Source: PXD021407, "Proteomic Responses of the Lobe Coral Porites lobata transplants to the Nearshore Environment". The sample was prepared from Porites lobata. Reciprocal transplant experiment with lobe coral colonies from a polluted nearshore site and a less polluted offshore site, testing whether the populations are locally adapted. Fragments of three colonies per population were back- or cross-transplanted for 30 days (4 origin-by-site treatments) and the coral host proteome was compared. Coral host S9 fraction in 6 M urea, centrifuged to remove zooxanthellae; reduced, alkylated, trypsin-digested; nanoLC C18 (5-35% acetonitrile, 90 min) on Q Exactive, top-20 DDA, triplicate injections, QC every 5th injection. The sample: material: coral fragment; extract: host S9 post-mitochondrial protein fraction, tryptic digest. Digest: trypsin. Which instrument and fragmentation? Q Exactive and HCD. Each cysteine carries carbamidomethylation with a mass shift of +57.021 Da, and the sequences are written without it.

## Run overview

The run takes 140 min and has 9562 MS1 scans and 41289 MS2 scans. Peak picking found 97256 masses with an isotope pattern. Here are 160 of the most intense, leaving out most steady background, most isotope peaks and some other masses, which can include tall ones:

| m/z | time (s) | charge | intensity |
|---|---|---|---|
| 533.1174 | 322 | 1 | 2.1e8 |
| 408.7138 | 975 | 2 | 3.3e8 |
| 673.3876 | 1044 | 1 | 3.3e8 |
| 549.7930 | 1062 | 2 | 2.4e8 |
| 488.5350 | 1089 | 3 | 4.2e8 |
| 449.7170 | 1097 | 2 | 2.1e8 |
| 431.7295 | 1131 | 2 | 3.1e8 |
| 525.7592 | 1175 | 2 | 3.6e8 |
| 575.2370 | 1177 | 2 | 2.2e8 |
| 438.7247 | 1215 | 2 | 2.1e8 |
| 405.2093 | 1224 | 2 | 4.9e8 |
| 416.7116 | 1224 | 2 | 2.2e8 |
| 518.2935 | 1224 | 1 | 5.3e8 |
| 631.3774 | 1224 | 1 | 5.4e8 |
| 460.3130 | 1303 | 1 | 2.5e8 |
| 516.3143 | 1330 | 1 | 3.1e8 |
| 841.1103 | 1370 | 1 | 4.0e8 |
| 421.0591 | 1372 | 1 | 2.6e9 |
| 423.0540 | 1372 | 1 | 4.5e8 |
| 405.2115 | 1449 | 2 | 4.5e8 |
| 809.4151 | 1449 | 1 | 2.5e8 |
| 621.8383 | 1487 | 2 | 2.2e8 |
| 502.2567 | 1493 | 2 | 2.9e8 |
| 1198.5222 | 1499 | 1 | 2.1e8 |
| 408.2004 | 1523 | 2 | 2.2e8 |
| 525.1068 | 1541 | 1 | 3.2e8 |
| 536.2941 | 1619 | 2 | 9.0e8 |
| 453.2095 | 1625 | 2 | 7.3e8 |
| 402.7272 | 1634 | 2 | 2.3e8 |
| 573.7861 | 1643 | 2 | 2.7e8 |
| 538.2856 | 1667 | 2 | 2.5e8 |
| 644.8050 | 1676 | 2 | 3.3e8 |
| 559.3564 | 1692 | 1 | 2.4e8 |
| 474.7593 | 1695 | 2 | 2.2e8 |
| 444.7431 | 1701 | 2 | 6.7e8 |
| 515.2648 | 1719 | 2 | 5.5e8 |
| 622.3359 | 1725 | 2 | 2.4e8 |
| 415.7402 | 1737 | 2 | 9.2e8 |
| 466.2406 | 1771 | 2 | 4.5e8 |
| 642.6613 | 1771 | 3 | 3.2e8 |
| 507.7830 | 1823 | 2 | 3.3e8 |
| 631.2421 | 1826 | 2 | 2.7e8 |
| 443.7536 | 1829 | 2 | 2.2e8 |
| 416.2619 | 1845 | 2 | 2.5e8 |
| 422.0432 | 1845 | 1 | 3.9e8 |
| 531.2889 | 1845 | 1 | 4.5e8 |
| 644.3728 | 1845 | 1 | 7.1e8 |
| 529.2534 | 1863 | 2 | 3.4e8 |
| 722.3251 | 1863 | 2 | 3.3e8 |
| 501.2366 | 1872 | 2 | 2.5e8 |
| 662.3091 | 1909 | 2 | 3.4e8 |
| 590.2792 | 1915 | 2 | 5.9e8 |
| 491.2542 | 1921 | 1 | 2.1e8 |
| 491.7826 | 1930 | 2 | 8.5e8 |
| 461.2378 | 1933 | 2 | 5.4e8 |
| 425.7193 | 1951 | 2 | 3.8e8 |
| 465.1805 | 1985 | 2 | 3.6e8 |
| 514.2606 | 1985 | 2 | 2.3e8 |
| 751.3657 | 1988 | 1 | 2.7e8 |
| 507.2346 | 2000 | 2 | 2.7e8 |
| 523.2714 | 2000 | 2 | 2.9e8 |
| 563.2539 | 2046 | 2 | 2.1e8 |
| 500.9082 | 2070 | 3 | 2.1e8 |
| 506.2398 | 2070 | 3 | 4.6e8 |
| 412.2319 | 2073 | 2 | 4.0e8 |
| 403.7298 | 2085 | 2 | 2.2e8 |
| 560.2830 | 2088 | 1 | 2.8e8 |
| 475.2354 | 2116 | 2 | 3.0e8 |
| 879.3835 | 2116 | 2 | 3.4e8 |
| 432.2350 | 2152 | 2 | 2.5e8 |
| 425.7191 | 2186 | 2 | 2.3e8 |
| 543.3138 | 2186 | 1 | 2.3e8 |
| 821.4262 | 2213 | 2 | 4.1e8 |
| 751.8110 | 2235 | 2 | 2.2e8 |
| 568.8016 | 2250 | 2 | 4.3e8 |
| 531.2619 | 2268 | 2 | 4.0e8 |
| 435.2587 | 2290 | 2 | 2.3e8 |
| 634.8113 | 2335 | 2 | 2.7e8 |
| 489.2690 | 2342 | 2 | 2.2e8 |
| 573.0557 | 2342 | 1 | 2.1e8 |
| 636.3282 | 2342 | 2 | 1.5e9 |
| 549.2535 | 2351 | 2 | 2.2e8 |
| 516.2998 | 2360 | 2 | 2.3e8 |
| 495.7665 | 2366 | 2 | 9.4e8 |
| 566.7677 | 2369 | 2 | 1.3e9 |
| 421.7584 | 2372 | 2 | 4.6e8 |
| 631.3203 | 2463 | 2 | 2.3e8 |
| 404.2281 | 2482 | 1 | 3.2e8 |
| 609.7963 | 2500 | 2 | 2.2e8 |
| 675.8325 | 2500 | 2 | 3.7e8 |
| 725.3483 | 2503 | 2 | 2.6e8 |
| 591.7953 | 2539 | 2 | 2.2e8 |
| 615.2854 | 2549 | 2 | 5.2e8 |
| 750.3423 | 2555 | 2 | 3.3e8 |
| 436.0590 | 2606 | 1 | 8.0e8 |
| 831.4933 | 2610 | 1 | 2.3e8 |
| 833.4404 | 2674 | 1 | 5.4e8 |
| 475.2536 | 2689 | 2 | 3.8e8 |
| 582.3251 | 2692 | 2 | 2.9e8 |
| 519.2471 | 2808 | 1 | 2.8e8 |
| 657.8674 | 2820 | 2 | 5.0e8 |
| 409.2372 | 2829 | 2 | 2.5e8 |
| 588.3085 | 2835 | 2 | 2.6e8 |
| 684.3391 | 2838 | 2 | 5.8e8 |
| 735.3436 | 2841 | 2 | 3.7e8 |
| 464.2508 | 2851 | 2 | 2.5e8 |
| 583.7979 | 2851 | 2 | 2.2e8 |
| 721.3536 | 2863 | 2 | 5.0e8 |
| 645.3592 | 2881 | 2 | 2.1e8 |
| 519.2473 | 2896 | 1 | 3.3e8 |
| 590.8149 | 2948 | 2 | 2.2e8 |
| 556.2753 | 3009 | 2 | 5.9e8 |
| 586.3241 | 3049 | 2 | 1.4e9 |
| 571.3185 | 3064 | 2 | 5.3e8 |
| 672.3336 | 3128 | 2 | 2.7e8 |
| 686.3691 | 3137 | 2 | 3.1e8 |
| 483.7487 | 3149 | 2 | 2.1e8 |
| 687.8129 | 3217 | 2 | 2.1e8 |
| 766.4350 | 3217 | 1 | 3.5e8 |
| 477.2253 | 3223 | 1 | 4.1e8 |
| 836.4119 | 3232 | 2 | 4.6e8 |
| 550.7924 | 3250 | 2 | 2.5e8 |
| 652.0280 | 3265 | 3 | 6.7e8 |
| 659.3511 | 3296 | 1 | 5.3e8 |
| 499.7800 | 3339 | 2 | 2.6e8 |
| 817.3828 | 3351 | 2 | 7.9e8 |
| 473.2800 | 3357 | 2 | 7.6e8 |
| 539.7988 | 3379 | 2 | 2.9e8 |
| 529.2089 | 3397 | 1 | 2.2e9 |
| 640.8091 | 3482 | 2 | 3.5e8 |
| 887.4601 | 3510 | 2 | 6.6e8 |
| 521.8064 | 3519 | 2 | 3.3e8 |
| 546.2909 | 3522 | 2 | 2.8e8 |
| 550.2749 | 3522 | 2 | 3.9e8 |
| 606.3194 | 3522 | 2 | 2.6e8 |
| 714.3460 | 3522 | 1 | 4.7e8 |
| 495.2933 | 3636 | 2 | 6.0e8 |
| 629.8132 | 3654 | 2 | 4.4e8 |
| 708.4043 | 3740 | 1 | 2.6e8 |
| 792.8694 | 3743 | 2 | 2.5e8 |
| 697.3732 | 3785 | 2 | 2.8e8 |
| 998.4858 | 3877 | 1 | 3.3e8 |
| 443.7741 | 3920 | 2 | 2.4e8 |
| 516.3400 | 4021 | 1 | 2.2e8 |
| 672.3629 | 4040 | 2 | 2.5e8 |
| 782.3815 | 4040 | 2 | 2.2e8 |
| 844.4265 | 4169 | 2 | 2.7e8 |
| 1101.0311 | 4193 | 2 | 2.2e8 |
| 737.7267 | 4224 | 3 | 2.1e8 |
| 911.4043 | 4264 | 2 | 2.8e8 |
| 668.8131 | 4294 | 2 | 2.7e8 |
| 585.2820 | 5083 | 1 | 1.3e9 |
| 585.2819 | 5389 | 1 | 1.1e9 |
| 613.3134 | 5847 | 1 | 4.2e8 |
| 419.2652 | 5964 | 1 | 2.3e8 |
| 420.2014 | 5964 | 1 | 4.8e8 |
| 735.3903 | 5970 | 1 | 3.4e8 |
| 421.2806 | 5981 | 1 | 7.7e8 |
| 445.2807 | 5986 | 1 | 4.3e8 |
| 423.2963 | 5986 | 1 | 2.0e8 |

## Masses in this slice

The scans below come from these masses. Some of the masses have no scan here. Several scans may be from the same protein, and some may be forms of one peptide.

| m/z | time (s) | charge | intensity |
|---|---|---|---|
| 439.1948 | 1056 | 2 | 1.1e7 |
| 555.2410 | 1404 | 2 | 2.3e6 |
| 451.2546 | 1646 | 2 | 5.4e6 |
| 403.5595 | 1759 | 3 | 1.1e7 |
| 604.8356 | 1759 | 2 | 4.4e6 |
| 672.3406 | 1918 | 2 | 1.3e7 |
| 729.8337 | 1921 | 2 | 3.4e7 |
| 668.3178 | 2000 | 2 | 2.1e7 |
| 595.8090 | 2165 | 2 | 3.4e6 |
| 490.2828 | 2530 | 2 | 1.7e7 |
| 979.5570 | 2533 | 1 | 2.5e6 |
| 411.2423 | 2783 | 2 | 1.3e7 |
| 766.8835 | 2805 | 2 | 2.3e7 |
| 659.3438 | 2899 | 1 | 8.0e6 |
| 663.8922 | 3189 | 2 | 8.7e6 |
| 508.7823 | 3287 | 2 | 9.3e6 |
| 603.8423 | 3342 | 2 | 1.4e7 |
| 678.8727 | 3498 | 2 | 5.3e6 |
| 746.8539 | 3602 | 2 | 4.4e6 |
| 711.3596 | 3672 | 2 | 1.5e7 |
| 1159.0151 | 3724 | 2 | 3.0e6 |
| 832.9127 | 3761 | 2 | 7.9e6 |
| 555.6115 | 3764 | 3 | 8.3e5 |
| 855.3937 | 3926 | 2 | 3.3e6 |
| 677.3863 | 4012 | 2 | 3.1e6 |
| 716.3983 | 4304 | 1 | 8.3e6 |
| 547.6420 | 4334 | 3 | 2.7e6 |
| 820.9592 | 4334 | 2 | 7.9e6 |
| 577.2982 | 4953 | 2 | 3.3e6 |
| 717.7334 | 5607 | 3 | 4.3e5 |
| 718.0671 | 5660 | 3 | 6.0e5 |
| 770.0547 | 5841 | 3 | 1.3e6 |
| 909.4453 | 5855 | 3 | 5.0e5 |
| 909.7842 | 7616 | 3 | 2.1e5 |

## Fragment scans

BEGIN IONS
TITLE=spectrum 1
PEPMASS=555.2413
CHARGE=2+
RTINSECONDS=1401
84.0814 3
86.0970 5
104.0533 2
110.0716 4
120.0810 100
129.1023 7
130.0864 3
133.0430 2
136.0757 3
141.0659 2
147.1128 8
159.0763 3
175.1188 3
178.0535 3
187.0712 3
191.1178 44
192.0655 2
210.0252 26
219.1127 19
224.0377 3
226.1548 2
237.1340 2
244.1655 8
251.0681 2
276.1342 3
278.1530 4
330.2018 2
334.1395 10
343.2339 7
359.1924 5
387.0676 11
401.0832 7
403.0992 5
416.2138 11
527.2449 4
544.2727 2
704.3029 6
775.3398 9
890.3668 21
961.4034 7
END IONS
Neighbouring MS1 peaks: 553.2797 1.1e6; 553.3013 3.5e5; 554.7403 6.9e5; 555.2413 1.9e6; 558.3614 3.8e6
Interpretation: FADACQGPDK isolated at M+1
ID confidence: 0.98
Labelled peaks: imm. K-NH3 84.0814, imm. F 120.0810, y1-H2O 129.1023, y1-NH3 130.0864, imm. C(cam) 133.0430, y1 147.1128, internal AD-CO 159.0763, internal AD 187.0712, a2 191.1178, b2 219.1127, b3 334.1395, y3 359.1924, y4 416.2138, y5-NH3 527.2449, y5 544.2727, y6 704.3029, y7 775.3398, y8 890.3668, y9 961.4034

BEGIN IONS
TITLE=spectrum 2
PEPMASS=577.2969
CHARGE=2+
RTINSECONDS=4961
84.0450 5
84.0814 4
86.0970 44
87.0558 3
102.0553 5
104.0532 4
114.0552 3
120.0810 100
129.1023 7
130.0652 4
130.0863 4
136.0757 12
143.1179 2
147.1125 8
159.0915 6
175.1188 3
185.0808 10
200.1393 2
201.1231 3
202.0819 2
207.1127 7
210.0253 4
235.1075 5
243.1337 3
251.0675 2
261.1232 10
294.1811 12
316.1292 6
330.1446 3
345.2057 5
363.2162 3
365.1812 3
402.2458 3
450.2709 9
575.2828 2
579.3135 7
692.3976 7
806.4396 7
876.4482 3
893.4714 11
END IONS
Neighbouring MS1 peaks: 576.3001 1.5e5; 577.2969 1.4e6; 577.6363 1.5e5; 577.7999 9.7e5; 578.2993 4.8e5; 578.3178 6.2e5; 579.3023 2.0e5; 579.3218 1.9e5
Interpretation: [Acetyl]-AFSNLEGVFK
ID confidence: 0.99
Labelled peaks: imm. E-H2O 84.0450, imm. K-NH3 84.0814, imm. L/I 86.0970, imm. N 87.0558, imm. E 102.0553, b1 114.0552, imm. F 120.0810, y1-H2O 129.1023, y1-NH3 130.0863, y1 147.1125, internal SN 202.0819, internal FS-CO 207.1127, internal FS 235.1075, internal LE 243.1337, b2 261.1232, y2 294.1811, b3-H2O 330.1446, y4 450.2709, b5 575.2828, y5 579.3135, y6 692.3976, y7 806.4396, y8-NH3 876.4482, y8 893.4714

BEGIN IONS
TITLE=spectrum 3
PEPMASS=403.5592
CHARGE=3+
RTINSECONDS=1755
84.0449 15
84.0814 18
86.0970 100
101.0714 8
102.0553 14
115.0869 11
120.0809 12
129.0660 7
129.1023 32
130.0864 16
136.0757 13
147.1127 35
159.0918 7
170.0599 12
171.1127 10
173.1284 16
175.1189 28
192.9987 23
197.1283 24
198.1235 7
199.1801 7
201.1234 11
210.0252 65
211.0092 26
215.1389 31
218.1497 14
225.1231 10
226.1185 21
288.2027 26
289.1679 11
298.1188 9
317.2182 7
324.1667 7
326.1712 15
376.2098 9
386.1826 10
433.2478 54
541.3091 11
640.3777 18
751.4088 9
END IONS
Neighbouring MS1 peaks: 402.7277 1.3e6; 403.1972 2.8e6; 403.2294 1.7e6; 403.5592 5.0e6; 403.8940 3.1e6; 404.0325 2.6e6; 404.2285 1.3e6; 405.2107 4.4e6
Interpretation: ELTPQVSHVAK
ID confidence: 0.99
Labelled peaks: imm. E-H2O 84.0449, imm. K-NH3 84.0814, imm. L/I 86.0970, imm. Q 101.0714, a1 102.0553, y1-H2O 129.1023, y1-NH3 130.0864, y1 147.1127, internal VA 171.1127, internal PQ-CO 198.1235, y2-NH3 201.1234, a2 215.1389, y2 218.1497, b2-H2O 225.1231, internal PQ 226.1185, y8^3 289.1679, y3 317.2182, internal VSH 324.1667, b3-H2O 326.1712, y7-NH3^2 376.2098, y8^2 433.2478, y5 541.3091, y6 640.3777, y7-NH3 751.4088

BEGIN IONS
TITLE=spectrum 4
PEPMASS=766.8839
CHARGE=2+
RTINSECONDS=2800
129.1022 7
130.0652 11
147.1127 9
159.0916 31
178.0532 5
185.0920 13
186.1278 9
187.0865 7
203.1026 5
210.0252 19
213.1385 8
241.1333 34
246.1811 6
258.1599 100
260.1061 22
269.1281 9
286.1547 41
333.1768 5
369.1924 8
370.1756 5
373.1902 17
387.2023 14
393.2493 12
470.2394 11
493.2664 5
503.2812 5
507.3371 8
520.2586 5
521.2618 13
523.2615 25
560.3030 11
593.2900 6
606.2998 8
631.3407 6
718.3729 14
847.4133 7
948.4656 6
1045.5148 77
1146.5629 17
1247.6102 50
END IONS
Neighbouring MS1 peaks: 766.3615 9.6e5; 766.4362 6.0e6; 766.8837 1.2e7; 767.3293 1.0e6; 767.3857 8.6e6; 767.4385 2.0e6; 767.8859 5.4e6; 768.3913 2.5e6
Interpretation: WVTTPTESAGGLGEK
ID confidence: 0.99
Labelled peaks: y1-H2O 129.1022, y1 147.1127, imm. W 159.0916, internal TT-H2O 185.0920, internal TT 203.1026, a2 258.1599, b2 286.1547, y3 333.1768, b3-H2O 369.1924, b3 387.2023, b4-H2O 470.2394, y5 503.2812, y11^2 523.2615, y6 560.3030, y7 631.3407, y8 718.3729, y9 847.4133, y10 948.4656, y11 1045.5148, y12 1146.5629, y13 1247.6102

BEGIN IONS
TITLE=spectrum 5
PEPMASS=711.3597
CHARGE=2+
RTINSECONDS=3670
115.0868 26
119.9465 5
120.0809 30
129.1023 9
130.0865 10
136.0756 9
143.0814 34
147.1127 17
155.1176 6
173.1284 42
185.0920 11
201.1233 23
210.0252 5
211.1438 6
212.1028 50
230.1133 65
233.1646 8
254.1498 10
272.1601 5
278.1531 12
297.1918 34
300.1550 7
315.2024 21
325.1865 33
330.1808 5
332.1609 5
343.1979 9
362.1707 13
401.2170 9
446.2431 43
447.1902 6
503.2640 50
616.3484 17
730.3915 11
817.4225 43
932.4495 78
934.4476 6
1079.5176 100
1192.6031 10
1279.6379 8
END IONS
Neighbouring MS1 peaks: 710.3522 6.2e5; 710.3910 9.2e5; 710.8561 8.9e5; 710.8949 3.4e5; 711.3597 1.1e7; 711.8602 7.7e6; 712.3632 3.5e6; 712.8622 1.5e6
Interpretation: AASLFDSNLGPAMK
ID confidence: 0.99
Labelled peaks: a2 115.0868, imm. F 120.0809, y1-H2O 129.1023, y1-NH3 130.0865, b2 143.0814, y1 147.1127, internal SL-CO 173.1284, internal SL 201.1233, b3-H2O 212.1028, b3 230.1133, internal ASL-H2O 254.1498, internal ASL 272.1601, y2 278.1531, a4 315.2024, b4-H2O 325.1865, y3-NH3 332.1609, b4 343.1979, y4 446.2431, y5 503.2640, y6 616.3484, y7 730.3915, y8 817.4225, y9 932.4495, y10 1079.5176, y11 1192.6031, y12 1279.6379

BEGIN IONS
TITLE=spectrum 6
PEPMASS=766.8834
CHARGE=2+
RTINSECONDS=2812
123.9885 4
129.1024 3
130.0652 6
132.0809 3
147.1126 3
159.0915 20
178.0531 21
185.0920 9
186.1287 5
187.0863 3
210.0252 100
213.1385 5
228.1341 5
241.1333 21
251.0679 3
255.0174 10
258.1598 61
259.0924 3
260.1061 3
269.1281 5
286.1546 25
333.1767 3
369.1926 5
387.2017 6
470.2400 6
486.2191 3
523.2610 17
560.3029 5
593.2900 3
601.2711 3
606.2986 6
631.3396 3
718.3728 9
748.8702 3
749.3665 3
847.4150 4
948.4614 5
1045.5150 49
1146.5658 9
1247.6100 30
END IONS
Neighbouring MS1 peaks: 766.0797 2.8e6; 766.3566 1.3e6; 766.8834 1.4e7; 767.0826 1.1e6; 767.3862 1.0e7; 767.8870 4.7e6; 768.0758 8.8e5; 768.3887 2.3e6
The same precursor as scan 4 and at about the same time. The peaks in common include scan 4's y7, y8, y9, y10, y11, y11^2, y12 and y13.
Interpretation: WVTTPTESAGGLGEK
ID confidence: 0.99
Labelled peaks: y1-H2O 129.1024, y1 147.1126, imm. W 159.0915, internal GGL 228.1341, a2 258.1598, b2 286.1546, y3 333.1767, b3-H2O 369.1926, b3 387.2017, b4-H2O 470.2400, internal PTESA 486.2191, y11^2 523.2610, y6 560.3029, y7 631.3396, y8 718.3728, y9 847.4150, y10 948.4614, y11 1045.5150, y12 1146.5658, y13 1247.6100

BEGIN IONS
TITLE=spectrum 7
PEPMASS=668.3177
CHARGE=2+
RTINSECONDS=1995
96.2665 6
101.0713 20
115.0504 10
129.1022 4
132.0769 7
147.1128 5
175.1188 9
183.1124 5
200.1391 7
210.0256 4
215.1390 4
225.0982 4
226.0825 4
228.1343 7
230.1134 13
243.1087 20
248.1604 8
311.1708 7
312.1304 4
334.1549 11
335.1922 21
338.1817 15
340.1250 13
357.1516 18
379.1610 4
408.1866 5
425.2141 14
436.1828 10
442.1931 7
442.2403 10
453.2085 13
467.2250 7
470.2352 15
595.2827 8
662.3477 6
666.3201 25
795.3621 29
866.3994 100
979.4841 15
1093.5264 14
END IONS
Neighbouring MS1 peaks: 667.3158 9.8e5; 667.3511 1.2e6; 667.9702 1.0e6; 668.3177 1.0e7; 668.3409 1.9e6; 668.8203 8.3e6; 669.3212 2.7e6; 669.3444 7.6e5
Interpretation: GGQNIAEAQEYR
ID confidence: 0.99
Labelled peaks: imm. Q 101.0713, b2 115.0504, y1 175.1188, internal NI-CO 200.1391, b3-H2O 225.0982, b3-NH3 226.0825, internal NI 228.1343, b3 243.1087, y2 338.1817, b4-NH3 340.1250, b4 357.1516, a5 442.2403, b5-NH3 453.2085, y3 467.2250, b5 470.2352, y4 595.2827, y5 666.3201, y6 795.3621, y7 866.3994, y8 979.4841, y9 1093.5264

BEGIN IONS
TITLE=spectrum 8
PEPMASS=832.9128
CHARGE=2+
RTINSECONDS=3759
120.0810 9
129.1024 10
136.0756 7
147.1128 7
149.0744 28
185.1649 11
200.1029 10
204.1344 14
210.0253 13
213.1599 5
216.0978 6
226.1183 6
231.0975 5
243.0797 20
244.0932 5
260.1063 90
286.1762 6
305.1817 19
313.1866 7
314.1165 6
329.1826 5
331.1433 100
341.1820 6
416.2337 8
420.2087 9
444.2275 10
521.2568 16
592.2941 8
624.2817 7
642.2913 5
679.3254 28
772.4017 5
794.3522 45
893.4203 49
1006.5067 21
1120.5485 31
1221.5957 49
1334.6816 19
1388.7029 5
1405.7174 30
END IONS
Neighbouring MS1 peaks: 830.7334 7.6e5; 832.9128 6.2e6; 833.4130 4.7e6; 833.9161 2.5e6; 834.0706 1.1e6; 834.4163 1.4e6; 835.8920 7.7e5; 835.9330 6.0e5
Interpretation: MQALTNLVDSATDTGK
ID confidence: 0.99
Labelled peaks: y1-H2O 129.1024, y1 147.1128, internal LV-CO 185.1649, internal QA 200.1029, y2 204.1344, internal LV 213.1599, internal TN 216.0978, b2-NH3 243.0797, b2 260.1063, internal ALT 286.1762, y3 305.1817, internal QAL 313.1866, b3-NH3 314.1165, internal LTN 329.1826, b3 331.1433, a4 416.2337, y4 420.2087, b4 444.2275, y5 521.2568, y6 592.2941, b6-NH3 642.2913, y7 679.3254, b7 772.4017, y8 794.3522, y9 893.4203, y10 1006.5067, y11 1120.5485, y12 1221.5957, y13 1334.6816, y14-NH3 1388.7029, y14 1405.7174

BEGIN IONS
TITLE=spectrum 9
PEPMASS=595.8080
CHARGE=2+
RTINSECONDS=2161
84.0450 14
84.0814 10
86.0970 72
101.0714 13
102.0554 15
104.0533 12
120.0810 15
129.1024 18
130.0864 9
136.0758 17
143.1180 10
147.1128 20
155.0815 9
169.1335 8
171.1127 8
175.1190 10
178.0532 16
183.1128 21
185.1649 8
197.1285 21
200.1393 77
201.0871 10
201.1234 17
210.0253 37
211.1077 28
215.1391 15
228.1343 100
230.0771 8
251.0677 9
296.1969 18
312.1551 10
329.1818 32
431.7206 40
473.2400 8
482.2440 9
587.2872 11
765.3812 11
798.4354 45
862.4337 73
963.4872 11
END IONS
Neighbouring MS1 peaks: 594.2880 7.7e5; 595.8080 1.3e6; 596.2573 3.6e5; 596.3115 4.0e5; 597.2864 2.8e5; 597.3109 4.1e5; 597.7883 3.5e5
Interpretation: NLTPGITEM[Oxidation]AK
ID confidence: 0.90
Labelled peaks: imm. E-H2O 84.0450, imm. K-NH3 84.0814, imm. L/I 86.0970, imm. E 102.0554, imm. M 104.0533, y1-H2O 129.1024, y1-NH3 130.0864, internal GI-CO 143.1180, y1 147.1128, internal PG 155.0815, internal GI 171.1127, internal LT-H2O 197.1285, a2 200.1393, y2-NH3 201.1234, b2-NH3 211.1077, internal LT 215.1391, b2 228.1343, b3-NH3 312.1551, b3 329.1818, y8^2 431.7206, y9-H2O^2 473.2400, y9^2 482.2440, y7 765.3812, y8-CH4SO 798.4354, y8 862.4337, y9 963.4872

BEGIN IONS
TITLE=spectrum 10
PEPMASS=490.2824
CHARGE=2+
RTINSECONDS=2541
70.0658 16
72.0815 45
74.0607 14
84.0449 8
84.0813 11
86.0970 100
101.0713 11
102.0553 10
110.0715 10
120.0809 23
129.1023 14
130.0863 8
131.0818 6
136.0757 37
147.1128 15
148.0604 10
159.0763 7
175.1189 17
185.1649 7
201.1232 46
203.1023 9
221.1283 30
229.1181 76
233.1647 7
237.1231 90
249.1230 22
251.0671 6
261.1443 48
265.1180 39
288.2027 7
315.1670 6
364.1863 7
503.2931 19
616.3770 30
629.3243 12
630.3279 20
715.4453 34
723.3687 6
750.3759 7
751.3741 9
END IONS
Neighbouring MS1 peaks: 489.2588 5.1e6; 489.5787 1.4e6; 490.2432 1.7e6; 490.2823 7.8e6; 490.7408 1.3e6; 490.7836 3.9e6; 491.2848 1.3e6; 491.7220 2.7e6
Interpretation: TYVLTVQR
ID confidence: 0.98
Labelled peaks: imm. V 72.0815, a1 74.0607, imm. Q-NH3 84.0449, imm. L/I 86.0970, imm. Q 101.0713, imm. Y 136.0757, y1 175.1189, internal TV 201.1232, a2 237.1231, b2 265.1180, b3 364.1863, y4 503.2931, y5 616.3770, y6 715.4453

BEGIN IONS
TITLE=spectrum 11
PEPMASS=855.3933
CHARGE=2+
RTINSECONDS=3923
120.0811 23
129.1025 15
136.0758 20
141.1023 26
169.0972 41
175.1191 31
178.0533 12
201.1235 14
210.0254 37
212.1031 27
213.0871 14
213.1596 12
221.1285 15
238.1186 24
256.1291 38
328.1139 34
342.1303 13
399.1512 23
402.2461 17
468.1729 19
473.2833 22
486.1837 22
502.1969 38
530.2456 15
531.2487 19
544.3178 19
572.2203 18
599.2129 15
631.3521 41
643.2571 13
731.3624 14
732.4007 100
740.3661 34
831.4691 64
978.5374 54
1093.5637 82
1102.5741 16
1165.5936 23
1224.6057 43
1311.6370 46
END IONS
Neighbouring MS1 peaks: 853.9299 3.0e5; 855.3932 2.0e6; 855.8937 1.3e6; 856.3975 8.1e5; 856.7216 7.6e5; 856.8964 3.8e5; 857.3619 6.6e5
Interpretation: DDPASMDFVTSAANIR
ID confidence: 0.99
Labelled peaks: imm. F 120.0811, internal PA-CO 141.1023, internal PA 169.0972, y1 175.1191, internal VT 201.1235, internal DP 213.0871, internal PAS-H2O 238.1186, internal PAS 256.1291, b3 328.1139, b4 399.1512, y3 402.2461, b5-H2O 468.1729, y4 473.2833, b5 486.1837, internal PASMD 502.1969, y5 544.3178, b6-H2O 599.2129, y6 631.3521, y14-H2O^2 731.3624, y7 732.4007, y14^2 740.3661, y8 831.4691, y9 978.5374, y10 1093.5637, y11 1224.6057, y12 1311.6370

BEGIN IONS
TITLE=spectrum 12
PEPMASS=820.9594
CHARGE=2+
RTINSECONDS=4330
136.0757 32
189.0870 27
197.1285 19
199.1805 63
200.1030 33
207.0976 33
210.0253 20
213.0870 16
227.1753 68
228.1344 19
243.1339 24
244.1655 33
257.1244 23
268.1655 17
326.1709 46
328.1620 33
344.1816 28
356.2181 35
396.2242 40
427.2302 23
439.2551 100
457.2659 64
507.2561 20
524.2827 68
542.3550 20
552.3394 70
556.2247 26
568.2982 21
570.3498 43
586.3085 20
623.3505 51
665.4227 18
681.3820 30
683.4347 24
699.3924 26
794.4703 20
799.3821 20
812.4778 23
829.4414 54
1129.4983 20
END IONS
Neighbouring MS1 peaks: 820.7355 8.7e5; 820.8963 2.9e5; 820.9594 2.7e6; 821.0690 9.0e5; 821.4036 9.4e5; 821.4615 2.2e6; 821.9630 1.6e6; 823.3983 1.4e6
Interpretation: IIETILEPVAQQVST
ID confidence: 0.99
Labelled peaks: y2-H2O 189.0870, internal PV 197.1285, a2 199.1805, internal AQ 200.1030, y2 207.0976, b2 227.1753, internal QV 228.1344, internal IE 243.1339, internal QQ 257.1244, internal PVA 268.1655, internal EPV 326.1709, internal AQQ 328.1620, internal IET 344.1816, b3 356.2181, internal PVAQ 396.2242, internal VAQQ 427.2302, b4-H2O 439.2551, b4 457.2659, internal PVAQQ 524.2827, a5 542.3550, b5-H2O 552.3394, b5 570.3498, internal PVAQQV 623.3505, b6-H2O 665.4227, b6 683.4347, b7-H2O 794.4703, b7 812.4778, y8 829.4414

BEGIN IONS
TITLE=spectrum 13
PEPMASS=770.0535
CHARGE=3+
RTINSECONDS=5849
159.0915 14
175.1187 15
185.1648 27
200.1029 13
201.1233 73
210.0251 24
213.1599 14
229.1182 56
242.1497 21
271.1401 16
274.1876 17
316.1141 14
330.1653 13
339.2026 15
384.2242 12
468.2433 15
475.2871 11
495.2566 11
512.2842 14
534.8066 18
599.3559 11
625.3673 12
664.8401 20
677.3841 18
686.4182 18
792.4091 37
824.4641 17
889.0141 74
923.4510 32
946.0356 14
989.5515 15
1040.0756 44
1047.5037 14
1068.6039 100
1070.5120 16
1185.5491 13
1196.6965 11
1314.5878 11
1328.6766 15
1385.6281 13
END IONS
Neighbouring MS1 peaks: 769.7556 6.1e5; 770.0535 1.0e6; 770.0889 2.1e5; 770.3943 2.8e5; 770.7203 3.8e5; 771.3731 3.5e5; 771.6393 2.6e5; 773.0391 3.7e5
Interpretation: LQNGVIAQVAEDFMDTTTNLK
ID confidence: 0.99
Labelled peaks: b2 242.1497, internal NGV 271.1401, internal AED 316.1141, internal NGVI 384.2242, y4 475.2871, b5-NH3 495.2566, b5 512.2842, b6 625.3673, y6 677.3841, y7 792.4091, b8 824.4641, y8 923.4510, y9 1070.5120, y10 1185.5491, y11 1314.5878, y12 1385.6281

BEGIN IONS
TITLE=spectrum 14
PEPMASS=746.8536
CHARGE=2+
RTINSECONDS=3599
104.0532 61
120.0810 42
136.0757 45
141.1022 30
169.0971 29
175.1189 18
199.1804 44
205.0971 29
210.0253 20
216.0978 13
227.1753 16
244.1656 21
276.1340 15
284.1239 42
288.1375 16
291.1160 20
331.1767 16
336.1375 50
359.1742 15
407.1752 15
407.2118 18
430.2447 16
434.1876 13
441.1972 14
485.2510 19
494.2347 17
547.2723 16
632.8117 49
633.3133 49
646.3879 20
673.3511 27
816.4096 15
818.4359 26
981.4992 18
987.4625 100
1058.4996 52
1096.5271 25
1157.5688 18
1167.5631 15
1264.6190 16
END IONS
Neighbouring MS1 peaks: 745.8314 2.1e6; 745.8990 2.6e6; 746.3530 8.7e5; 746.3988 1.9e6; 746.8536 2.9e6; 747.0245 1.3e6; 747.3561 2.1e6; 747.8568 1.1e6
Interpretation: FGMVAPDVEIDDGK
ID confidence: 0.90
Labelled peaks: imm. M 104.0532, imm. F 120.0810, b2 205.0971, internal APD 284.1239, internal GMV 288.1375, b3 336.1375, internal GMVA 359.1742, y4 434.1876, internal PDVE 441.1972, y9^2 494.2347, y5 547.2723, y9 987.4625, y10 1058.4996, y11 1157.5688
Apparently also in the isolation window: LIPADYGDGISTLR, 2+, precursor 745.90. Ions: y1 175.1189, b2 227.1753, y6 646.3879, b6 673.3511, y8 818.4359, y9 981.4992, y10 1096.5271, y11 1167.5631, y12 1264.6190

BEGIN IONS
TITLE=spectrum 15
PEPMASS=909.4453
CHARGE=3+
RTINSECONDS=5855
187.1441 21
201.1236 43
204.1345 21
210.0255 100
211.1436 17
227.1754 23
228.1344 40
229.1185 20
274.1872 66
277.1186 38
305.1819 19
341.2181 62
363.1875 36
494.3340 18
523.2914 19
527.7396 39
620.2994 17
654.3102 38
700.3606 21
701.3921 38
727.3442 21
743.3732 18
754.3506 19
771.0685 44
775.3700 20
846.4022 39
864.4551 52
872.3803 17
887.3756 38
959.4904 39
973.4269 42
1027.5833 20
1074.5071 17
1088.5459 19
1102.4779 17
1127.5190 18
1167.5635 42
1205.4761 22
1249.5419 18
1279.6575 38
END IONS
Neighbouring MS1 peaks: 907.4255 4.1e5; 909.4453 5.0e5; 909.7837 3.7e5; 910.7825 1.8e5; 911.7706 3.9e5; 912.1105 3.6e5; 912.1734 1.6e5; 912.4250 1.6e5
Interpretation: AGAFEHQANQIADTAIQ[Deamidated]LANAGGNTNK
ID confidence: 0.50
Next best: AGAFEHQANQIADTAIQLANAGGNTNK isolated at M+1 (confidence 0.10)
Either deamidation, or the instrument picked a heavier isotope.
Labelled peaks, taking the likeliest candidate: b10^2 527.7396, b15-H2O^2 754.3506, y8 775.3700, y9 846.4022, y10 959.4904, y11 1088.5459, b11 1167.5635

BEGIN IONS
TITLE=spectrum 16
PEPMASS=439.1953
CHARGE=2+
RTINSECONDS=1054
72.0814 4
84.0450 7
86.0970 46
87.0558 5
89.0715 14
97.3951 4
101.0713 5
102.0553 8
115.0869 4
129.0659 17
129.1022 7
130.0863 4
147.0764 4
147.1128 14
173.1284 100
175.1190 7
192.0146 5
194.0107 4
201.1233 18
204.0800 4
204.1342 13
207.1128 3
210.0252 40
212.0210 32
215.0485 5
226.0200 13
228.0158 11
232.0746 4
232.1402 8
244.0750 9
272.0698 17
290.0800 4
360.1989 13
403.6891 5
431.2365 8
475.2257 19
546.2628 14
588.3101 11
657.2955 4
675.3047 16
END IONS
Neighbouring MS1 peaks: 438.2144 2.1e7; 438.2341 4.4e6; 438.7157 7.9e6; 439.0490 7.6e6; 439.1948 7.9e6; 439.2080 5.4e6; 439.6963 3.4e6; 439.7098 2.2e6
Interpretation: ECIDQGR
ID confidence: 0.99
Labelled peaks: imm. E-H2O 84.0450, imm. L/I 86.0970, imm. Q 101.0713, a1 102.0553, y1 175.1190, y2 232.1402, b2-H2O 272.0698, b2 290.0800, y3 360.1989, y4 475.2257, y5 588.3101

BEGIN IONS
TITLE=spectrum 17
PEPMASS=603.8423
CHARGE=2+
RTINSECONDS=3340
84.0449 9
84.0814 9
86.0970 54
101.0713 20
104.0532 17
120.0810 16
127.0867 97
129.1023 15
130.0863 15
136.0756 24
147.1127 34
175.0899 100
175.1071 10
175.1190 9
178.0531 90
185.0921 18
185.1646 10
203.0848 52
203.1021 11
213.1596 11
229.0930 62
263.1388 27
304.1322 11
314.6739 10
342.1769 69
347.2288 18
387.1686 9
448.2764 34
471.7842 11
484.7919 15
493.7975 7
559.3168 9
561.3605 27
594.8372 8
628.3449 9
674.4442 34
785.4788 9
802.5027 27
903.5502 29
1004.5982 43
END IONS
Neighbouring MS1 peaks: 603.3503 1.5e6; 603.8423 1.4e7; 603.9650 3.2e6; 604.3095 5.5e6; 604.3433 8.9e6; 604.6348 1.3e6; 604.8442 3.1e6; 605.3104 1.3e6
Interpretation: AMTTQLITSIK
ID confidence: 0.99
Labelled peaks: imm. Q-NH3 84.0449, imm. K-NH3 84.0814, imm. L/I 86.0970, imm. Q 101.0713, imm. M 104.0532, y1-H2O 129.1023, y1-NH3 130.0863, y1 147.1127, a2 175.0899, internal TT-CO 175.1071, internal TT-H2O 185.0921, b2 203.0848, internal TT 203.1021, b3 304.1322, y3 347.2288, b4-H2O 387.1686, y4 448.2764, y9-H2O^2 493.7975, y10-H2O^2 559.3168, y5 561.3605, parent-H2O^2 594.8372, y6 674.4442, y7-NH3 785.4788, y7 802.5027, y8 903.5502, y9 1004.5982

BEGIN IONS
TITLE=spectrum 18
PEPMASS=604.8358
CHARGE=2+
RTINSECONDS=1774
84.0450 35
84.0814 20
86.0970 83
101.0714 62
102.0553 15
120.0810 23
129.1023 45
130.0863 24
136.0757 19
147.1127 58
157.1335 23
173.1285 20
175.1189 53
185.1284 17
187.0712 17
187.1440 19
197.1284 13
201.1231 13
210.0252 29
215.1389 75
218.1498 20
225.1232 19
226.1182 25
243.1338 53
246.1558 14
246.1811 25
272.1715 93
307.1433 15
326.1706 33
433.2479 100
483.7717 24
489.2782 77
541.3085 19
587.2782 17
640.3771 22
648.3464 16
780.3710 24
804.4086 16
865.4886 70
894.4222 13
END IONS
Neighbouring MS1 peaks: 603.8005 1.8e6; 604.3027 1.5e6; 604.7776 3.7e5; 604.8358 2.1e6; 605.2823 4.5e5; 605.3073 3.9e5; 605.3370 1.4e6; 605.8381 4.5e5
The same neutral mass as scan 3, in a different charge state and at about the same time. Shared peaks include that scan's y1, y2, y5, y6 and y8^2.
Interpretation: ELTPQVSHVAK
ID confidence: 0.99
Labelled peaks: imm. E-H2O 84.0450, imm. K-NH3 84.0814, imm. L/I 86.0970, imm. Q 101.0714, a1 102.0553, y1-H2O 129.1023, y1-NH3 130.0863, y1 147.1127, y2-NH3 201.1231, a2 215.1389, y2 218.1498, b2-H2O 225.1232, internal PQ 226.1182, b2 243.1338, b3-H2O 326.1706, y8^2 433.2479, y9^2 483.7717, y5 541.3085, y6 640.3771, internal PQVSHV 648.3464, y8 865.4886

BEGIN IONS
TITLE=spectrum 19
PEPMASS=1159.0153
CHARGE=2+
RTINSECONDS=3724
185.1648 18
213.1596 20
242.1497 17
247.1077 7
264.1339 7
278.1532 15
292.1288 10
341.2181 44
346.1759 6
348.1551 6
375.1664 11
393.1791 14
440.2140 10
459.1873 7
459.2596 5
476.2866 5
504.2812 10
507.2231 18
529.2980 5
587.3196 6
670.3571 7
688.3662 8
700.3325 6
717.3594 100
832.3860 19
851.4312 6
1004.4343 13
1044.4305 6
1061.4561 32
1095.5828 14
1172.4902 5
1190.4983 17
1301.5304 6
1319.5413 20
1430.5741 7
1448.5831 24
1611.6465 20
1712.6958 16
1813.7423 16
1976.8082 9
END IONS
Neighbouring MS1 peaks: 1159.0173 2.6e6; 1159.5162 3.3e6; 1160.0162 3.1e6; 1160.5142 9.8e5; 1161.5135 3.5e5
Interpretation: VLQYTTYEEEGGDDPLNDMK
ID confidence: 0.99
Labelled peaks: a2 185.1648, b2 213.1596, internal LQ 242.1497, internal QY-CO 264.1339, y2 278.1532, internal QY 292.1288, b3 341.2181, y3-H2O 375.1664, y3 393.1791, internal DPLN 440.2140, a4 476.2866, b4 504.2812, y4 507.2231, b5-H2O 587.3196, b6-H2O 688.3662, y6-NH3 700.3325, y6 717.3594, y7 832.3860, b7-H2O 851.4312, y9 1004.4343, y10-NH3 1044.4305, y10 1061.4561, y11-H2O 1172.4902, y11 1190.4983, y12-H2O 1301.5304, y12 1319.5413, y13-H2O 1430.5741, y13 1448.5831, y14 1611.6465, y15 1712.6958, y16 1813.7423, y17 1976.8082

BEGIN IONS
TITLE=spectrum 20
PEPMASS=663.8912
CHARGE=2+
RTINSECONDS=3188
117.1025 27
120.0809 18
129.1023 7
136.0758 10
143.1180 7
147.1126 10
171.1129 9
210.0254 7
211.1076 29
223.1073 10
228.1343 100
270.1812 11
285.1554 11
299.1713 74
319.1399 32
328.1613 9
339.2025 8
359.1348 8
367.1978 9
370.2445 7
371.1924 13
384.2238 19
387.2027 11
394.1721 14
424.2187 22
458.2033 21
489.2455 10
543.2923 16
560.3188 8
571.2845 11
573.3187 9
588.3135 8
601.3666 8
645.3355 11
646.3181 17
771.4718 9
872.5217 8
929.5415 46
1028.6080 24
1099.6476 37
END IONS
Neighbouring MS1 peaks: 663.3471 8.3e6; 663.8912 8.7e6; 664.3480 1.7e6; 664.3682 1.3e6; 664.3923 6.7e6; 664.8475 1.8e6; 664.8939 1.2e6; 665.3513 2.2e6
Interpretation: VQAVGTAVQNLVK
ID confidence: 0.99
Labelled peaks: y1-H2O 129.1023, internal AV-CO 143.1180, y1 147.1126, internal AV 171.1129, b2-NH3 211.1076, b2 228.1343, b3 299.1713, y5 601.3666, y7 771.4718, y8 872.5217, y9 929.5415, y10 1028.6080, y11 1099.6476

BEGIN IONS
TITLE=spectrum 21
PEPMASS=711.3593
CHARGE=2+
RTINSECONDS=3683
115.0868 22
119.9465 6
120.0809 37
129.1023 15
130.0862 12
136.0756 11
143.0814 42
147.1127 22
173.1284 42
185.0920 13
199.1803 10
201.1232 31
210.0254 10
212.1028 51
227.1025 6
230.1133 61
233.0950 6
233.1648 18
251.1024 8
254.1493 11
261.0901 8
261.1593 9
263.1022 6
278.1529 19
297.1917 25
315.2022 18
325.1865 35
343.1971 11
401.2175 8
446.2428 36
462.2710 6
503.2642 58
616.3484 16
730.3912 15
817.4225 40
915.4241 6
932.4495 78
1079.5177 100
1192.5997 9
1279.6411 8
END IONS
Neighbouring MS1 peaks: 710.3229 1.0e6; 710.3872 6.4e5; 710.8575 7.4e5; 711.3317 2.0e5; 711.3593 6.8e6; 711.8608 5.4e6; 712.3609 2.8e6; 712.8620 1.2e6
The same precursor as scan 5 and at about the same time. Shared peaks include that scan's y5, y6, y7, y8, y9, y10, y11 and y12.
Interpretation: AASLFDSNLGPAMK
ID confidence: 0.99
Labelled peaks: a2 115.0868, imm. F 120.0809, y1-H2O 129.1023, y1-NH3 130.0862, b2 143.0814, y1 147.1127, internal SL-CO 173.1284, internal SL 201.1232, b3-H2O 212.1028, b3 230.1133, internal LF-CO 233.1648, internal LF 261.1593, internal FD 263.1022, y2 278.1529, a4 315.2022, b4-H2O 325.1865, b4 343.1971, y4 446.2428, y5 503.2642, y6 616.3484, y7 730.3912, y8 817.4225, y9-NH3 915.4241, y9 932.4495, y10 1079.5177, y11 1192.5997, y12 1279.6411

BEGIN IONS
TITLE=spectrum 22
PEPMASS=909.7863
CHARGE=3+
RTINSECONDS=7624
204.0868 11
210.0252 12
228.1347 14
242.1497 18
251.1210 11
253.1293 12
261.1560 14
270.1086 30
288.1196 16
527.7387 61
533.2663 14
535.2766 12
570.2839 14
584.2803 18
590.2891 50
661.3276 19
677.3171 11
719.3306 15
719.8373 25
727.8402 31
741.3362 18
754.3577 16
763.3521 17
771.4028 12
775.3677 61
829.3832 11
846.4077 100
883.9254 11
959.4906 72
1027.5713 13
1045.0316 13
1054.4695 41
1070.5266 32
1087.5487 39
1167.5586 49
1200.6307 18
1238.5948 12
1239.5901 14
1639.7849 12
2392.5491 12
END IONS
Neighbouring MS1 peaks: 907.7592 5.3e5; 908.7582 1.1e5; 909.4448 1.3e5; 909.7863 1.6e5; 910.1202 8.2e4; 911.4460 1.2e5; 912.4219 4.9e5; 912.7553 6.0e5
Interpretation: AGAFEHQANQIADTAIQLANAGGNTNK isolated at M+2
ID confidence: 0.99
Labelled peaks: internal QI 242.1497, y2 261.1560, internal ADT-H2O 270.1086, internal ADT 288.1196, b10^2 527.7387, y5 533.2663, y11-H2O^2 535.2766, b11^2 584.2803, y6 590.2891, y7 661.3276, b13^2 677.3171, b14-NH3^2 719.3306, b14-NH3^2 13C 719.8373, b14^2 727.8402, b7 741.3362, b15-H2O^2 754.3577, b15^2 763.3521, y8 775.3677, y9-NH3 829.3832, y9 846.4077, b17^2 883.9254, y10 959.4906, b10 1054.4695, y11-NH3 1070.5266, y11 1087.5487, b11 1167.5586, y12 1200.6307, b12 1238.5948, b12 13C 1239.5901

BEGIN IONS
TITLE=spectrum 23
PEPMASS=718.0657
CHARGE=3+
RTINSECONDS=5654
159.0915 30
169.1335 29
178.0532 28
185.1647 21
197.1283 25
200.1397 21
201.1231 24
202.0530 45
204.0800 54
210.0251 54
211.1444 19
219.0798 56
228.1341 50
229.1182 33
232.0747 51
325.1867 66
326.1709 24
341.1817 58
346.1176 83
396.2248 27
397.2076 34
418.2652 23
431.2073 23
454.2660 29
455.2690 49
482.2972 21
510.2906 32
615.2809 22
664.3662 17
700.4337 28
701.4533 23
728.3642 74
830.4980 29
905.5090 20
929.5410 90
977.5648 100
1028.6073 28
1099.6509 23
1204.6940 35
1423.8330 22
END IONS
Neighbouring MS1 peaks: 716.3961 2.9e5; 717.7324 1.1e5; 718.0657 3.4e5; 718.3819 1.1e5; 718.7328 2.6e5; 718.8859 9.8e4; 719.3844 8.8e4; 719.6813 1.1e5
Interpretation: AM[Oxidation]PDLALPVQAVGTAVQNLVK isolated at M+1
ID confidence: 0.90
Labelled peaks: b2 219.0798, internal AVG 228.1341, internal PVQ 325.1867, internal PDL 326.1709, internal PVQA 396.2248, internal PDLA 397.2076, internal PDLAL 510.2906, b6 615.2809, b7-CH4SO 664.3662, y6 700.4337, b7 728.3642, y9 929.5410, y10 1028.6073, y11 1099.6509, y14 1423.8330

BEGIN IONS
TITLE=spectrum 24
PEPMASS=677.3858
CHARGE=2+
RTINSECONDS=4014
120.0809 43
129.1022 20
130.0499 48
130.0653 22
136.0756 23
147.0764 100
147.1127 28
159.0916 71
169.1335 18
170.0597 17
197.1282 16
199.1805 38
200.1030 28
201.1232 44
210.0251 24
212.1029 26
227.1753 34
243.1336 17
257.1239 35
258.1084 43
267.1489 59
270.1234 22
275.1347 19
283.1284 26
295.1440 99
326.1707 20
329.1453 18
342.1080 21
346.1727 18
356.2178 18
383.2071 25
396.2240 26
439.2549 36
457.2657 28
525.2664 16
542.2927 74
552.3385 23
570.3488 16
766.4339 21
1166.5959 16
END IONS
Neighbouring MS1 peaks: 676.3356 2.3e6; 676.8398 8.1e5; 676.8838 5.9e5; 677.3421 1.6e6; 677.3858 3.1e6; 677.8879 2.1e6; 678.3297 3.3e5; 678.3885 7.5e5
Against scan 12, the neutral mass is about 287.15 Da lighter. Recurring here: that scan's b2, b3, b4 and b5. Shifted by that mass: scan 12's y8 to 542.2927 (y5 here).
Interpretation: IIETILEPVAQQ
ID confidence: 0.99
Labelled peaks: y1-NH3 130.0499, y1 147.0764, internal PV-CO 169.1335, internal PV 197.1282, a2 199.1805, internal AQ 200.1030, b2 227.1753, internal IE 243.1336, y2-H2O 257.1239, y2-NH3 258.1084, y2 275.1347, internal EPV 326.1707, y3-NH3 329.1453, y3 346.1727, b3 356.2178, internal PVAQ 396.2240, b4-H2O 439.2549, b4 457.2657, y5-NH3 525.2664, y5 542.2927, b5-H2O 552.3385, b5 570.3488

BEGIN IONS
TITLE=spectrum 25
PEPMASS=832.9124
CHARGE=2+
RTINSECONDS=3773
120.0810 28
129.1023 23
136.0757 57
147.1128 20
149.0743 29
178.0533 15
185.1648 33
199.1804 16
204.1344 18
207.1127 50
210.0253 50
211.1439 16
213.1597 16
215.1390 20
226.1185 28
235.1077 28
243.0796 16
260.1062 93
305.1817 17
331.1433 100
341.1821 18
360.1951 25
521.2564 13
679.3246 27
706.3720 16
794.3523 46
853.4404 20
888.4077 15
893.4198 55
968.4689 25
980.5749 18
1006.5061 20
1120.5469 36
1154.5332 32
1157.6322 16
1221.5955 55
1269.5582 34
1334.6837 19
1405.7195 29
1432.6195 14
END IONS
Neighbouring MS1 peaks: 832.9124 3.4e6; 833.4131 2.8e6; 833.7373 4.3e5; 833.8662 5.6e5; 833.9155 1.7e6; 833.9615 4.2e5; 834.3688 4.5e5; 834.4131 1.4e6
Same precursor as scan 8 and at about the same time. Recurring here: scan 8's y7, y8, y9, y10, y11, y12, y13 and y14.
Interpretation: MQALTNLVDSATDTGK
ID confidence: 0.99
Labelled peaks: y1-H2O 129.1023, y1 147.1128, internal LV-CO 185.1648, y2 204.1344, internal LV 213.1597, internal LT 215.1390, b2-NH3 243.0796, b2 260.1062, y3 305.1817, b3 331.1433, y5 521.2564, y7 679.3246, y8 794.3523, y9 893.4198, y10 1006.5061, y11 1120.5469, y12 1221.5955, y13 1334.6837, y14 1405.7195

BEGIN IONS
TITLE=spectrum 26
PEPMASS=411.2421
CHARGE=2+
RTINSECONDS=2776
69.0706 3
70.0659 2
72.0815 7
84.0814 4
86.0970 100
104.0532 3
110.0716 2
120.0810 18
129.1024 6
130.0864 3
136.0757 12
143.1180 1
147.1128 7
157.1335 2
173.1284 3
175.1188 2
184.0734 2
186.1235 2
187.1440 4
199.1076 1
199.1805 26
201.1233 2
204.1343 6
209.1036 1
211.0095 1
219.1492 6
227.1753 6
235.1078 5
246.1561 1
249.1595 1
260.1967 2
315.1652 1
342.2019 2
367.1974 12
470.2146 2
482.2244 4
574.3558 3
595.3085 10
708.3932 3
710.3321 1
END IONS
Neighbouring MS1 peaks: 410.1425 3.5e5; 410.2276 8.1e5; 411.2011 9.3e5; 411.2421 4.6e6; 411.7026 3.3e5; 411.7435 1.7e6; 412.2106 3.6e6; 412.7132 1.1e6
Interpretation: ILLDYGK
ID confidence: 0.95
Labelled peaks: imm. K-NH3 84.0814, imm. L/I 86.0970, y1-H2O 129.1024, y1-NH3 130.0864, imm. Y 136.0757, y1 147.1128, y2-H2O 186.1235, a2 199.1805, y2 204.1343, b2 227.1753, internal LLD 342.2019, y3 367.1974, y4 482.2244, y5 595.3085, y6 708.3932

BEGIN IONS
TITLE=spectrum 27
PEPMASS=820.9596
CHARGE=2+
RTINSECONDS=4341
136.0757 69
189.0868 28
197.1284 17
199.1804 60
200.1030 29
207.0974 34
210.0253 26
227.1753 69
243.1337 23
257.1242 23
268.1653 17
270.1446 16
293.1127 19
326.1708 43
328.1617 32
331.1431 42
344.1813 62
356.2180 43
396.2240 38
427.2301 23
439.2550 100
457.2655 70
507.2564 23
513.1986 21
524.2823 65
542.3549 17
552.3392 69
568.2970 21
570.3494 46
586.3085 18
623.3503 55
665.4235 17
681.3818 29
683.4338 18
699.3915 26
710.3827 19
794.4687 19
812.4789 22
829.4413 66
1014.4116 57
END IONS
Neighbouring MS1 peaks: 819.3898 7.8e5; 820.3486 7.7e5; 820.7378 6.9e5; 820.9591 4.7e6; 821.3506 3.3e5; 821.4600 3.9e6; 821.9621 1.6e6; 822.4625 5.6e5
The same precursor as scan 12 and at about the same time. Shared peaks include scan 12's b2, b3, b4, b5, b6, b7, y2 and y8.
Interpretation: IIETILEPVAQQVST
ID confidence: 0.99
Labelled peaks: y2-H2O 189.0868, internal PV 197.1284, a2 199.1804, internal AQ 200.1030, y2 207.0974, b2 227.1753, internal IE 243.1337, internal QQ 257.1242, internal PVA 268.1653, internal EPV 326.1708, internal AQQ 328.1617, internal IET 344.1813, b3 356.2180, internal PVAQ 396.2240, internal VAQQ 427.2301, b4-H2O 439.2550, b4 457.2655, internal PVAQQ 524.2823, a5 542.3549, b5-H2O 552.3392, b5 570.3494, internal PVAQQV 623.3503, b6-H2O 665.4235, b6 683.4338, b7-H2O 794.4687, b7 812.4789, y8 829.4413

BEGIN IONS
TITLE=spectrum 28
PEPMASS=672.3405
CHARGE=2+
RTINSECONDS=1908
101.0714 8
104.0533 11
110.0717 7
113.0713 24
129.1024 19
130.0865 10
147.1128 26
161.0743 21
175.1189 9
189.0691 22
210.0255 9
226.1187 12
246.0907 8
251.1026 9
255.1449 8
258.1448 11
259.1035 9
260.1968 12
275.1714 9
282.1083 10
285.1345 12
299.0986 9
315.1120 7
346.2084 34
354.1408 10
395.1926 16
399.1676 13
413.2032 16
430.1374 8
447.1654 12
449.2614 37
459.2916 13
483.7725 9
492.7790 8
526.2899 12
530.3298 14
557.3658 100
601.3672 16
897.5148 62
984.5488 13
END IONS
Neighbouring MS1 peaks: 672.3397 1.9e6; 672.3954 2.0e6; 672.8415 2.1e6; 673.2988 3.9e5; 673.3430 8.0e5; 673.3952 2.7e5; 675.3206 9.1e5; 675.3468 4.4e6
Interpretation: GMGNSPQAAAIAQK
ID confidence: 0.99
Labelled peaks: imm. Q 101.0714, imm. M 104.0533, y1-H2O 129.1024, y1-NH3 130.0865, y1 147.1128, a2 161.0743, b2 189.0691, internal PQ 226.1187, b3 246.0907, y2-NH3 258.1448, internal GNS 259.1035, y2 275.1714, y3 346.2084, b5-NH3 430.1374, b5 447.1654, y9^2 449.2614, y4 459.2916, y10-H2O^2 483.7725, y10^2 492.7790, y5 530.3298, y6 601.3672, y9 897.5148, y10 984.5488

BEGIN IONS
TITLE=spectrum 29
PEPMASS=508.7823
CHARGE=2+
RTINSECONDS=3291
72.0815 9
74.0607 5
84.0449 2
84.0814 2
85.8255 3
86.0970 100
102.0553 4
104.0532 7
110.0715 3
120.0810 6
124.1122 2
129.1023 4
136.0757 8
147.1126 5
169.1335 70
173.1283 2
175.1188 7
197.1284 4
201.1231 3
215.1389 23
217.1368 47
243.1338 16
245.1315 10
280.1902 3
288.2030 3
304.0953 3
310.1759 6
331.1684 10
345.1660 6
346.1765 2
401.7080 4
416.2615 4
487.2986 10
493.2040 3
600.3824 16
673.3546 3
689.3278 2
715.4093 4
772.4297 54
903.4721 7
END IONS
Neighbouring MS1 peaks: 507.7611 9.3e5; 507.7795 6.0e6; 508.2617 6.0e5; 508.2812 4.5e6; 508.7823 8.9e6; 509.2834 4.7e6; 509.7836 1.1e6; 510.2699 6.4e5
Interpretation: LMGDLAQLR
ID confidence: 0.99
Labelled peaks: imm. Q-NH3 84.0449, imm. L/I 86.0970, imm. M 104.0532, y1 175.1188, a2 217.1368, b2 245.1315, y2 288.2030, internal MGD 304.0953, y3 416.2615, y4 487.2986, y5 600.3824, y6 715.4093, y7 772.4297, y8 903.4721

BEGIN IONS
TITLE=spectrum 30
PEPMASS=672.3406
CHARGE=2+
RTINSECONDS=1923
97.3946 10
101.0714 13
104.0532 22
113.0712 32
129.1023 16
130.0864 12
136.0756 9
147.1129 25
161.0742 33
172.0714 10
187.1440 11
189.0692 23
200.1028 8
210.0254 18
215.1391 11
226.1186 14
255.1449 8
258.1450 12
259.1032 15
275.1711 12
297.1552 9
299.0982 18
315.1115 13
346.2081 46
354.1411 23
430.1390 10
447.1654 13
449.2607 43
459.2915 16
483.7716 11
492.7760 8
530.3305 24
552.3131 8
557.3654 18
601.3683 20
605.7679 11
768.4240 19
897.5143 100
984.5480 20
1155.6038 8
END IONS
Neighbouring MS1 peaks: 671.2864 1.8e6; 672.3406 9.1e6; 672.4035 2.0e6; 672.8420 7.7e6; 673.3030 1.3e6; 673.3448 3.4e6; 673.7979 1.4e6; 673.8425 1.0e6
Same precursor as scan 28 and at about the same time. Recurring here: that scan's y3, y4, y5, y6, y9, y9^2, y10 and y10^2.
Interpretation: GMGNSPQAAAIAQK
ID confidence: 0.99
Labelled peaks: imm. Q 101.0714, imm. M 104.0532, y1-H2O 129.1023, y1-NH3 130.0864, y1 147.1129, a2 161.0742, internal GN 172.0714, b2 189.0692, internal QA 200.1028, internal PQ 226.1186, y2-NH3 258.1450, internal GNS 259.1032, y2 275.1711, internal PQA 297.1552, y3 346.2081, b5-NH3 430.1390, b5 447.1654, y9^2 449.2607, y4 459.2915, y10-H2O^2 483.7716, y10^2 492.7760, y5 530.3305, internal PQAAAI 552.3131, y6 601.3683, y9 897.5143, y10 984.5480, y12 1155.6038

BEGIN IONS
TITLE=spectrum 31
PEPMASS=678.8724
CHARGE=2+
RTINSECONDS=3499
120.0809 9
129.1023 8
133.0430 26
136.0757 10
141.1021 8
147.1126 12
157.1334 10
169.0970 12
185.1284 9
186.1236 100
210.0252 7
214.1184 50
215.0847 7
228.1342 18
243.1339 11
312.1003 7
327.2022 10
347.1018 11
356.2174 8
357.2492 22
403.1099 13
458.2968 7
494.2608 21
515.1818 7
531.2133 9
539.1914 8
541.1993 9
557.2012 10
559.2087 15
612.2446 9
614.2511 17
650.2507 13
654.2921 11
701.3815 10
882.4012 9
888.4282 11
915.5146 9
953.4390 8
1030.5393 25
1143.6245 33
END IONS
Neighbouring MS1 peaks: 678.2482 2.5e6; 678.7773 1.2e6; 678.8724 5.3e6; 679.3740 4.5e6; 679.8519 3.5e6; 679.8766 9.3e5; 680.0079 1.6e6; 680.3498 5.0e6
Interpretation: NVIDTLNETPLK
ID confidence: 0.99
Labelled peaks: y1-H2O 129.1023, y1 147.1126, a2 186.1236, b2 214.1184, internal LN 228.1342, b3 327.2022, y3 357.2492, y4 458.2968, y6 701.3815, y8 915.5146, y9 1030.5393, y10 1143.6245

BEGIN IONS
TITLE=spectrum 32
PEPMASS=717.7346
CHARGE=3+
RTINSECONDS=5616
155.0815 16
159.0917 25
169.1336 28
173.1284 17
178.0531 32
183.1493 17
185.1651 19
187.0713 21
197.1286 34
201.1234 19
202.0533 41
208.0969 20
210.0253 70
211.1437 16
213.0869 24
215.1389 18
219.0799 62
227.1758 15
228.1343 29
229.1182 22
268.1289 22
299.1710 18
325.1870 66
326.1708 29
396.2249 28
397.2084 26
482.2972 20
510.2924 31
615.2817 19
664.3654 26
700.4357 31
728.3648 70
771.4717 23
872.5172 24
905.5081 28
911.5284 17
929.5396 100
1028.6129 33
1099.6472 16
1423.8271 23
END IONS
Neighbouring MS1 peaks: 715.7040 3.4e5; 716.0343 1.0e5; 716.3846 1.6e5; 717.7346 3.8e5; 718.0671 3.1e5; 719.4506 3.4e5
Compared with scan 20, this peptide measures about 824.41 Da heavier. The peaks in common include scan 20's y7, y8, y9, y10 and y11.
Interpretation: AM[Oxidation]PDLALPVQAVGTAVQNLVK
ID confidence: 0.90
Labelled peaks: b2-CH4SO 155.0815, b2 219.0799, internal AVG 228.1343, internal VQA 299.1710, internal PVQ 325.1870, internal PDL 326.1708, internal PVQA 396.2249, internal PDLA 397.2084, internal PDLAL 510.2924, b6 615.2817, b7-CH4SO 664.3654, y6 700.4357, b7 728.3648, y7 771.4717, y8 872.5172, y9-H2O 911.5284, y9 929.5396, y10 1028.6129, y11 1099.6472, y14 1423.8271

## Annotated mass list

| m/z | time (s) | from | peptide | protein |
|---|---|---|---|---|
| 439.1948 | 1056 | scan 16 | ECIDQGR | Vinculin (A0ABN8QBZ3) |
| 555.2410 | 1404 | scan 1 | FADACQGPDK isolated at M+1 | Vinculin (A0ABN8QBZ3) |
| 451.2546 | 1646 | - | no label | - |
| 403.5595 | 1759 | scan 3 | ELTPQVSHVAK | Vinculin (A0ABN8QBZ3) |
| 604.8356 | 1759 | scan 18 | ELTPQVSHVAK | Vinculin (A0ABN8QBZ3) |
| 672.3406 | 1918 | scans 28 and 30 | GMGNSPQAAAIAQK | Vinculin (A0ABN8QBZ3) |
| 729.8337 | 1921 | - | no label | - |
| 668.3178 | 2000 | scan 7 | GGQNIAEAQEYR | Vinculin (A0ABN8QBZ3) |
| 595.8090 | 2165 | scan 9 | NLTPGITEM[Oxidation]AK | Vinculin (A0ABN8QBZ3) |
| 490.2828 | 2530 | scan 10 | TYVLTVQR | Vinculin (A0ABN8QBZ3) |
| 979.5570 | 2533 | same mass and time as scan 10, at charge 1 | TYVLTVQR | Vinculin (A0ABN8QBZ3) |
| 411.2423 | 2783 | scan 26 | ILLDYGK | Vinculin (A0ABN8QBZ3) |
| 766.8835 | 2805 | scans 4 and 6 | WVTTPTESAGGLGEK | Vinculin (A0ABN8QBZ3) |
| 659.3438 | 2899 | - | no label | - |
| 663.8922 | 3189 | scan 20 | VQAVGTAVQNLVK | Vinculin (A0ABN8QBZ3) |
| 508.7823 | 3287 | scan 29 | LMGDLAQLR | Vinculin (A0ABN8QBZ3) |
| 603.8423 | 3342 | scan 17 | AMTTQLITSIK | Vinculin (A0ABN8QBZ3) |
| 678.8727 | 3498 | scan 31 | NVIDTLNETPLK | K Homology domain-containing protein (A0ABN8QUX7) |
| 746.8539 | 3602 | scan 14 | FGMVAPDVEIDDGK | SUMO-activating enzyme subunit (A0ABN8S4C2) |
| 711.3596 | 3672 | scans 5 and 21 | AASLFDSNLGPAMK | Vinculin (A0ABN8QBZ3) |
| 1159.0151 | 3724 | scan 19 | VLQYTTYEEEGGDDPLNDMK | Vinculin (A0ABN8QBZ3) |
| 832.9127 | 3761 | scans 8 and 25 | MQALTNLVDSATDTGK | Vinculin (A0ABN8QBZ3) |
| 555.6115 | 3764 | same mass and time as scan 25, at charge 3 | MQALTNLVDSATDTGK | Vinculin (A0ABN8QBZ3) |
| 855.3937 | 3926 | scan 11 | DDPASMDFVTSAANIR | SUMO-activating enzyme subunit (A0ABN8S4C2) |
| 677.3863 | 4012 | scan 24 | IIETILEPVAQQ | Vinculin (A0ABN8QBZ3) |
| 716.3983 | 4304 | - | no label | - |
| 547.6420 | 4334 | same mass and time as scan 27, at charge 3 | IIETILEPVAQQVST | Vinculin (A0ABN8QBZ3) |
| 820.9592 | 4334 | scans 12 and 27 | IIETILEPVAQQVST | Vinculin (A0ABN8QBZ3) |
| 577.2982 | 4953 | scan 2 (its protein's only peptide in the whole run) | [Acetyl]-AFSNLEGVFK | Deacetylase sirtuin-type domain-containing protein (A0ABN8NXT8) (rests on one peptide) |
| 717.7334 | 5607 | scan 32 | AM[Oxidation]PDLALPVQAVGTAVQNLVK | Vinculin (A0ABN8QBZ3) |
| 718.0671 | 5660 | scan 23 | AM[Oxidation]PDLALPVQAVGTAVQNLVK isolated at M+1 | Vinculin (A0ABN8QBZ3) |
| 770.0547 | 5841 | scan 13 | LQNGVIAQVAEDFMDTTTNLK | Vinculin (A0ABN8QBZ3) |
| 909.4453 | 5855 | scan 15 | AGAFEHQANQIADTAIQ[Deamidated]LANAGGNTNK (only a guess) | Vinculin (A0ABN8QBZ3), if the peptide is right |
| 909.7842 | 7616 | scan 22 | AGAFEHQANQIADTAIQLANAGGNTNK isolated at M+2 | Vinculin (A0ABN8QBZ3) |

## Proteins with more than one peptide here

- Scans 1, 3, 4, 5, 6, 7, 8, 9, 10, 12, 13, 16, 17, 18, 19, 20, 21, 22, 23, 24, 25, 26, 27, 28, 29, 30 and 32: 20 peptides of Vinculin (PLOB_00004932, A0ABN8QBZ3). These scans cover residues 8-22, 35-55, 162-172, 199-229, 246-265, 267-295, 307-316, 329-337, 412-418, 453-466, 478-498, 521-547, 562-579 and 603-618 of its 967 residues. Scan 15 may belong here too.
- Scans 11 and 14: 2 peptides of SUMO-activating enzyme subunit (PLOB_00034149, A0ABN8S4C2). These scans cover residues 349-364 and 475-488 of its 631 residues.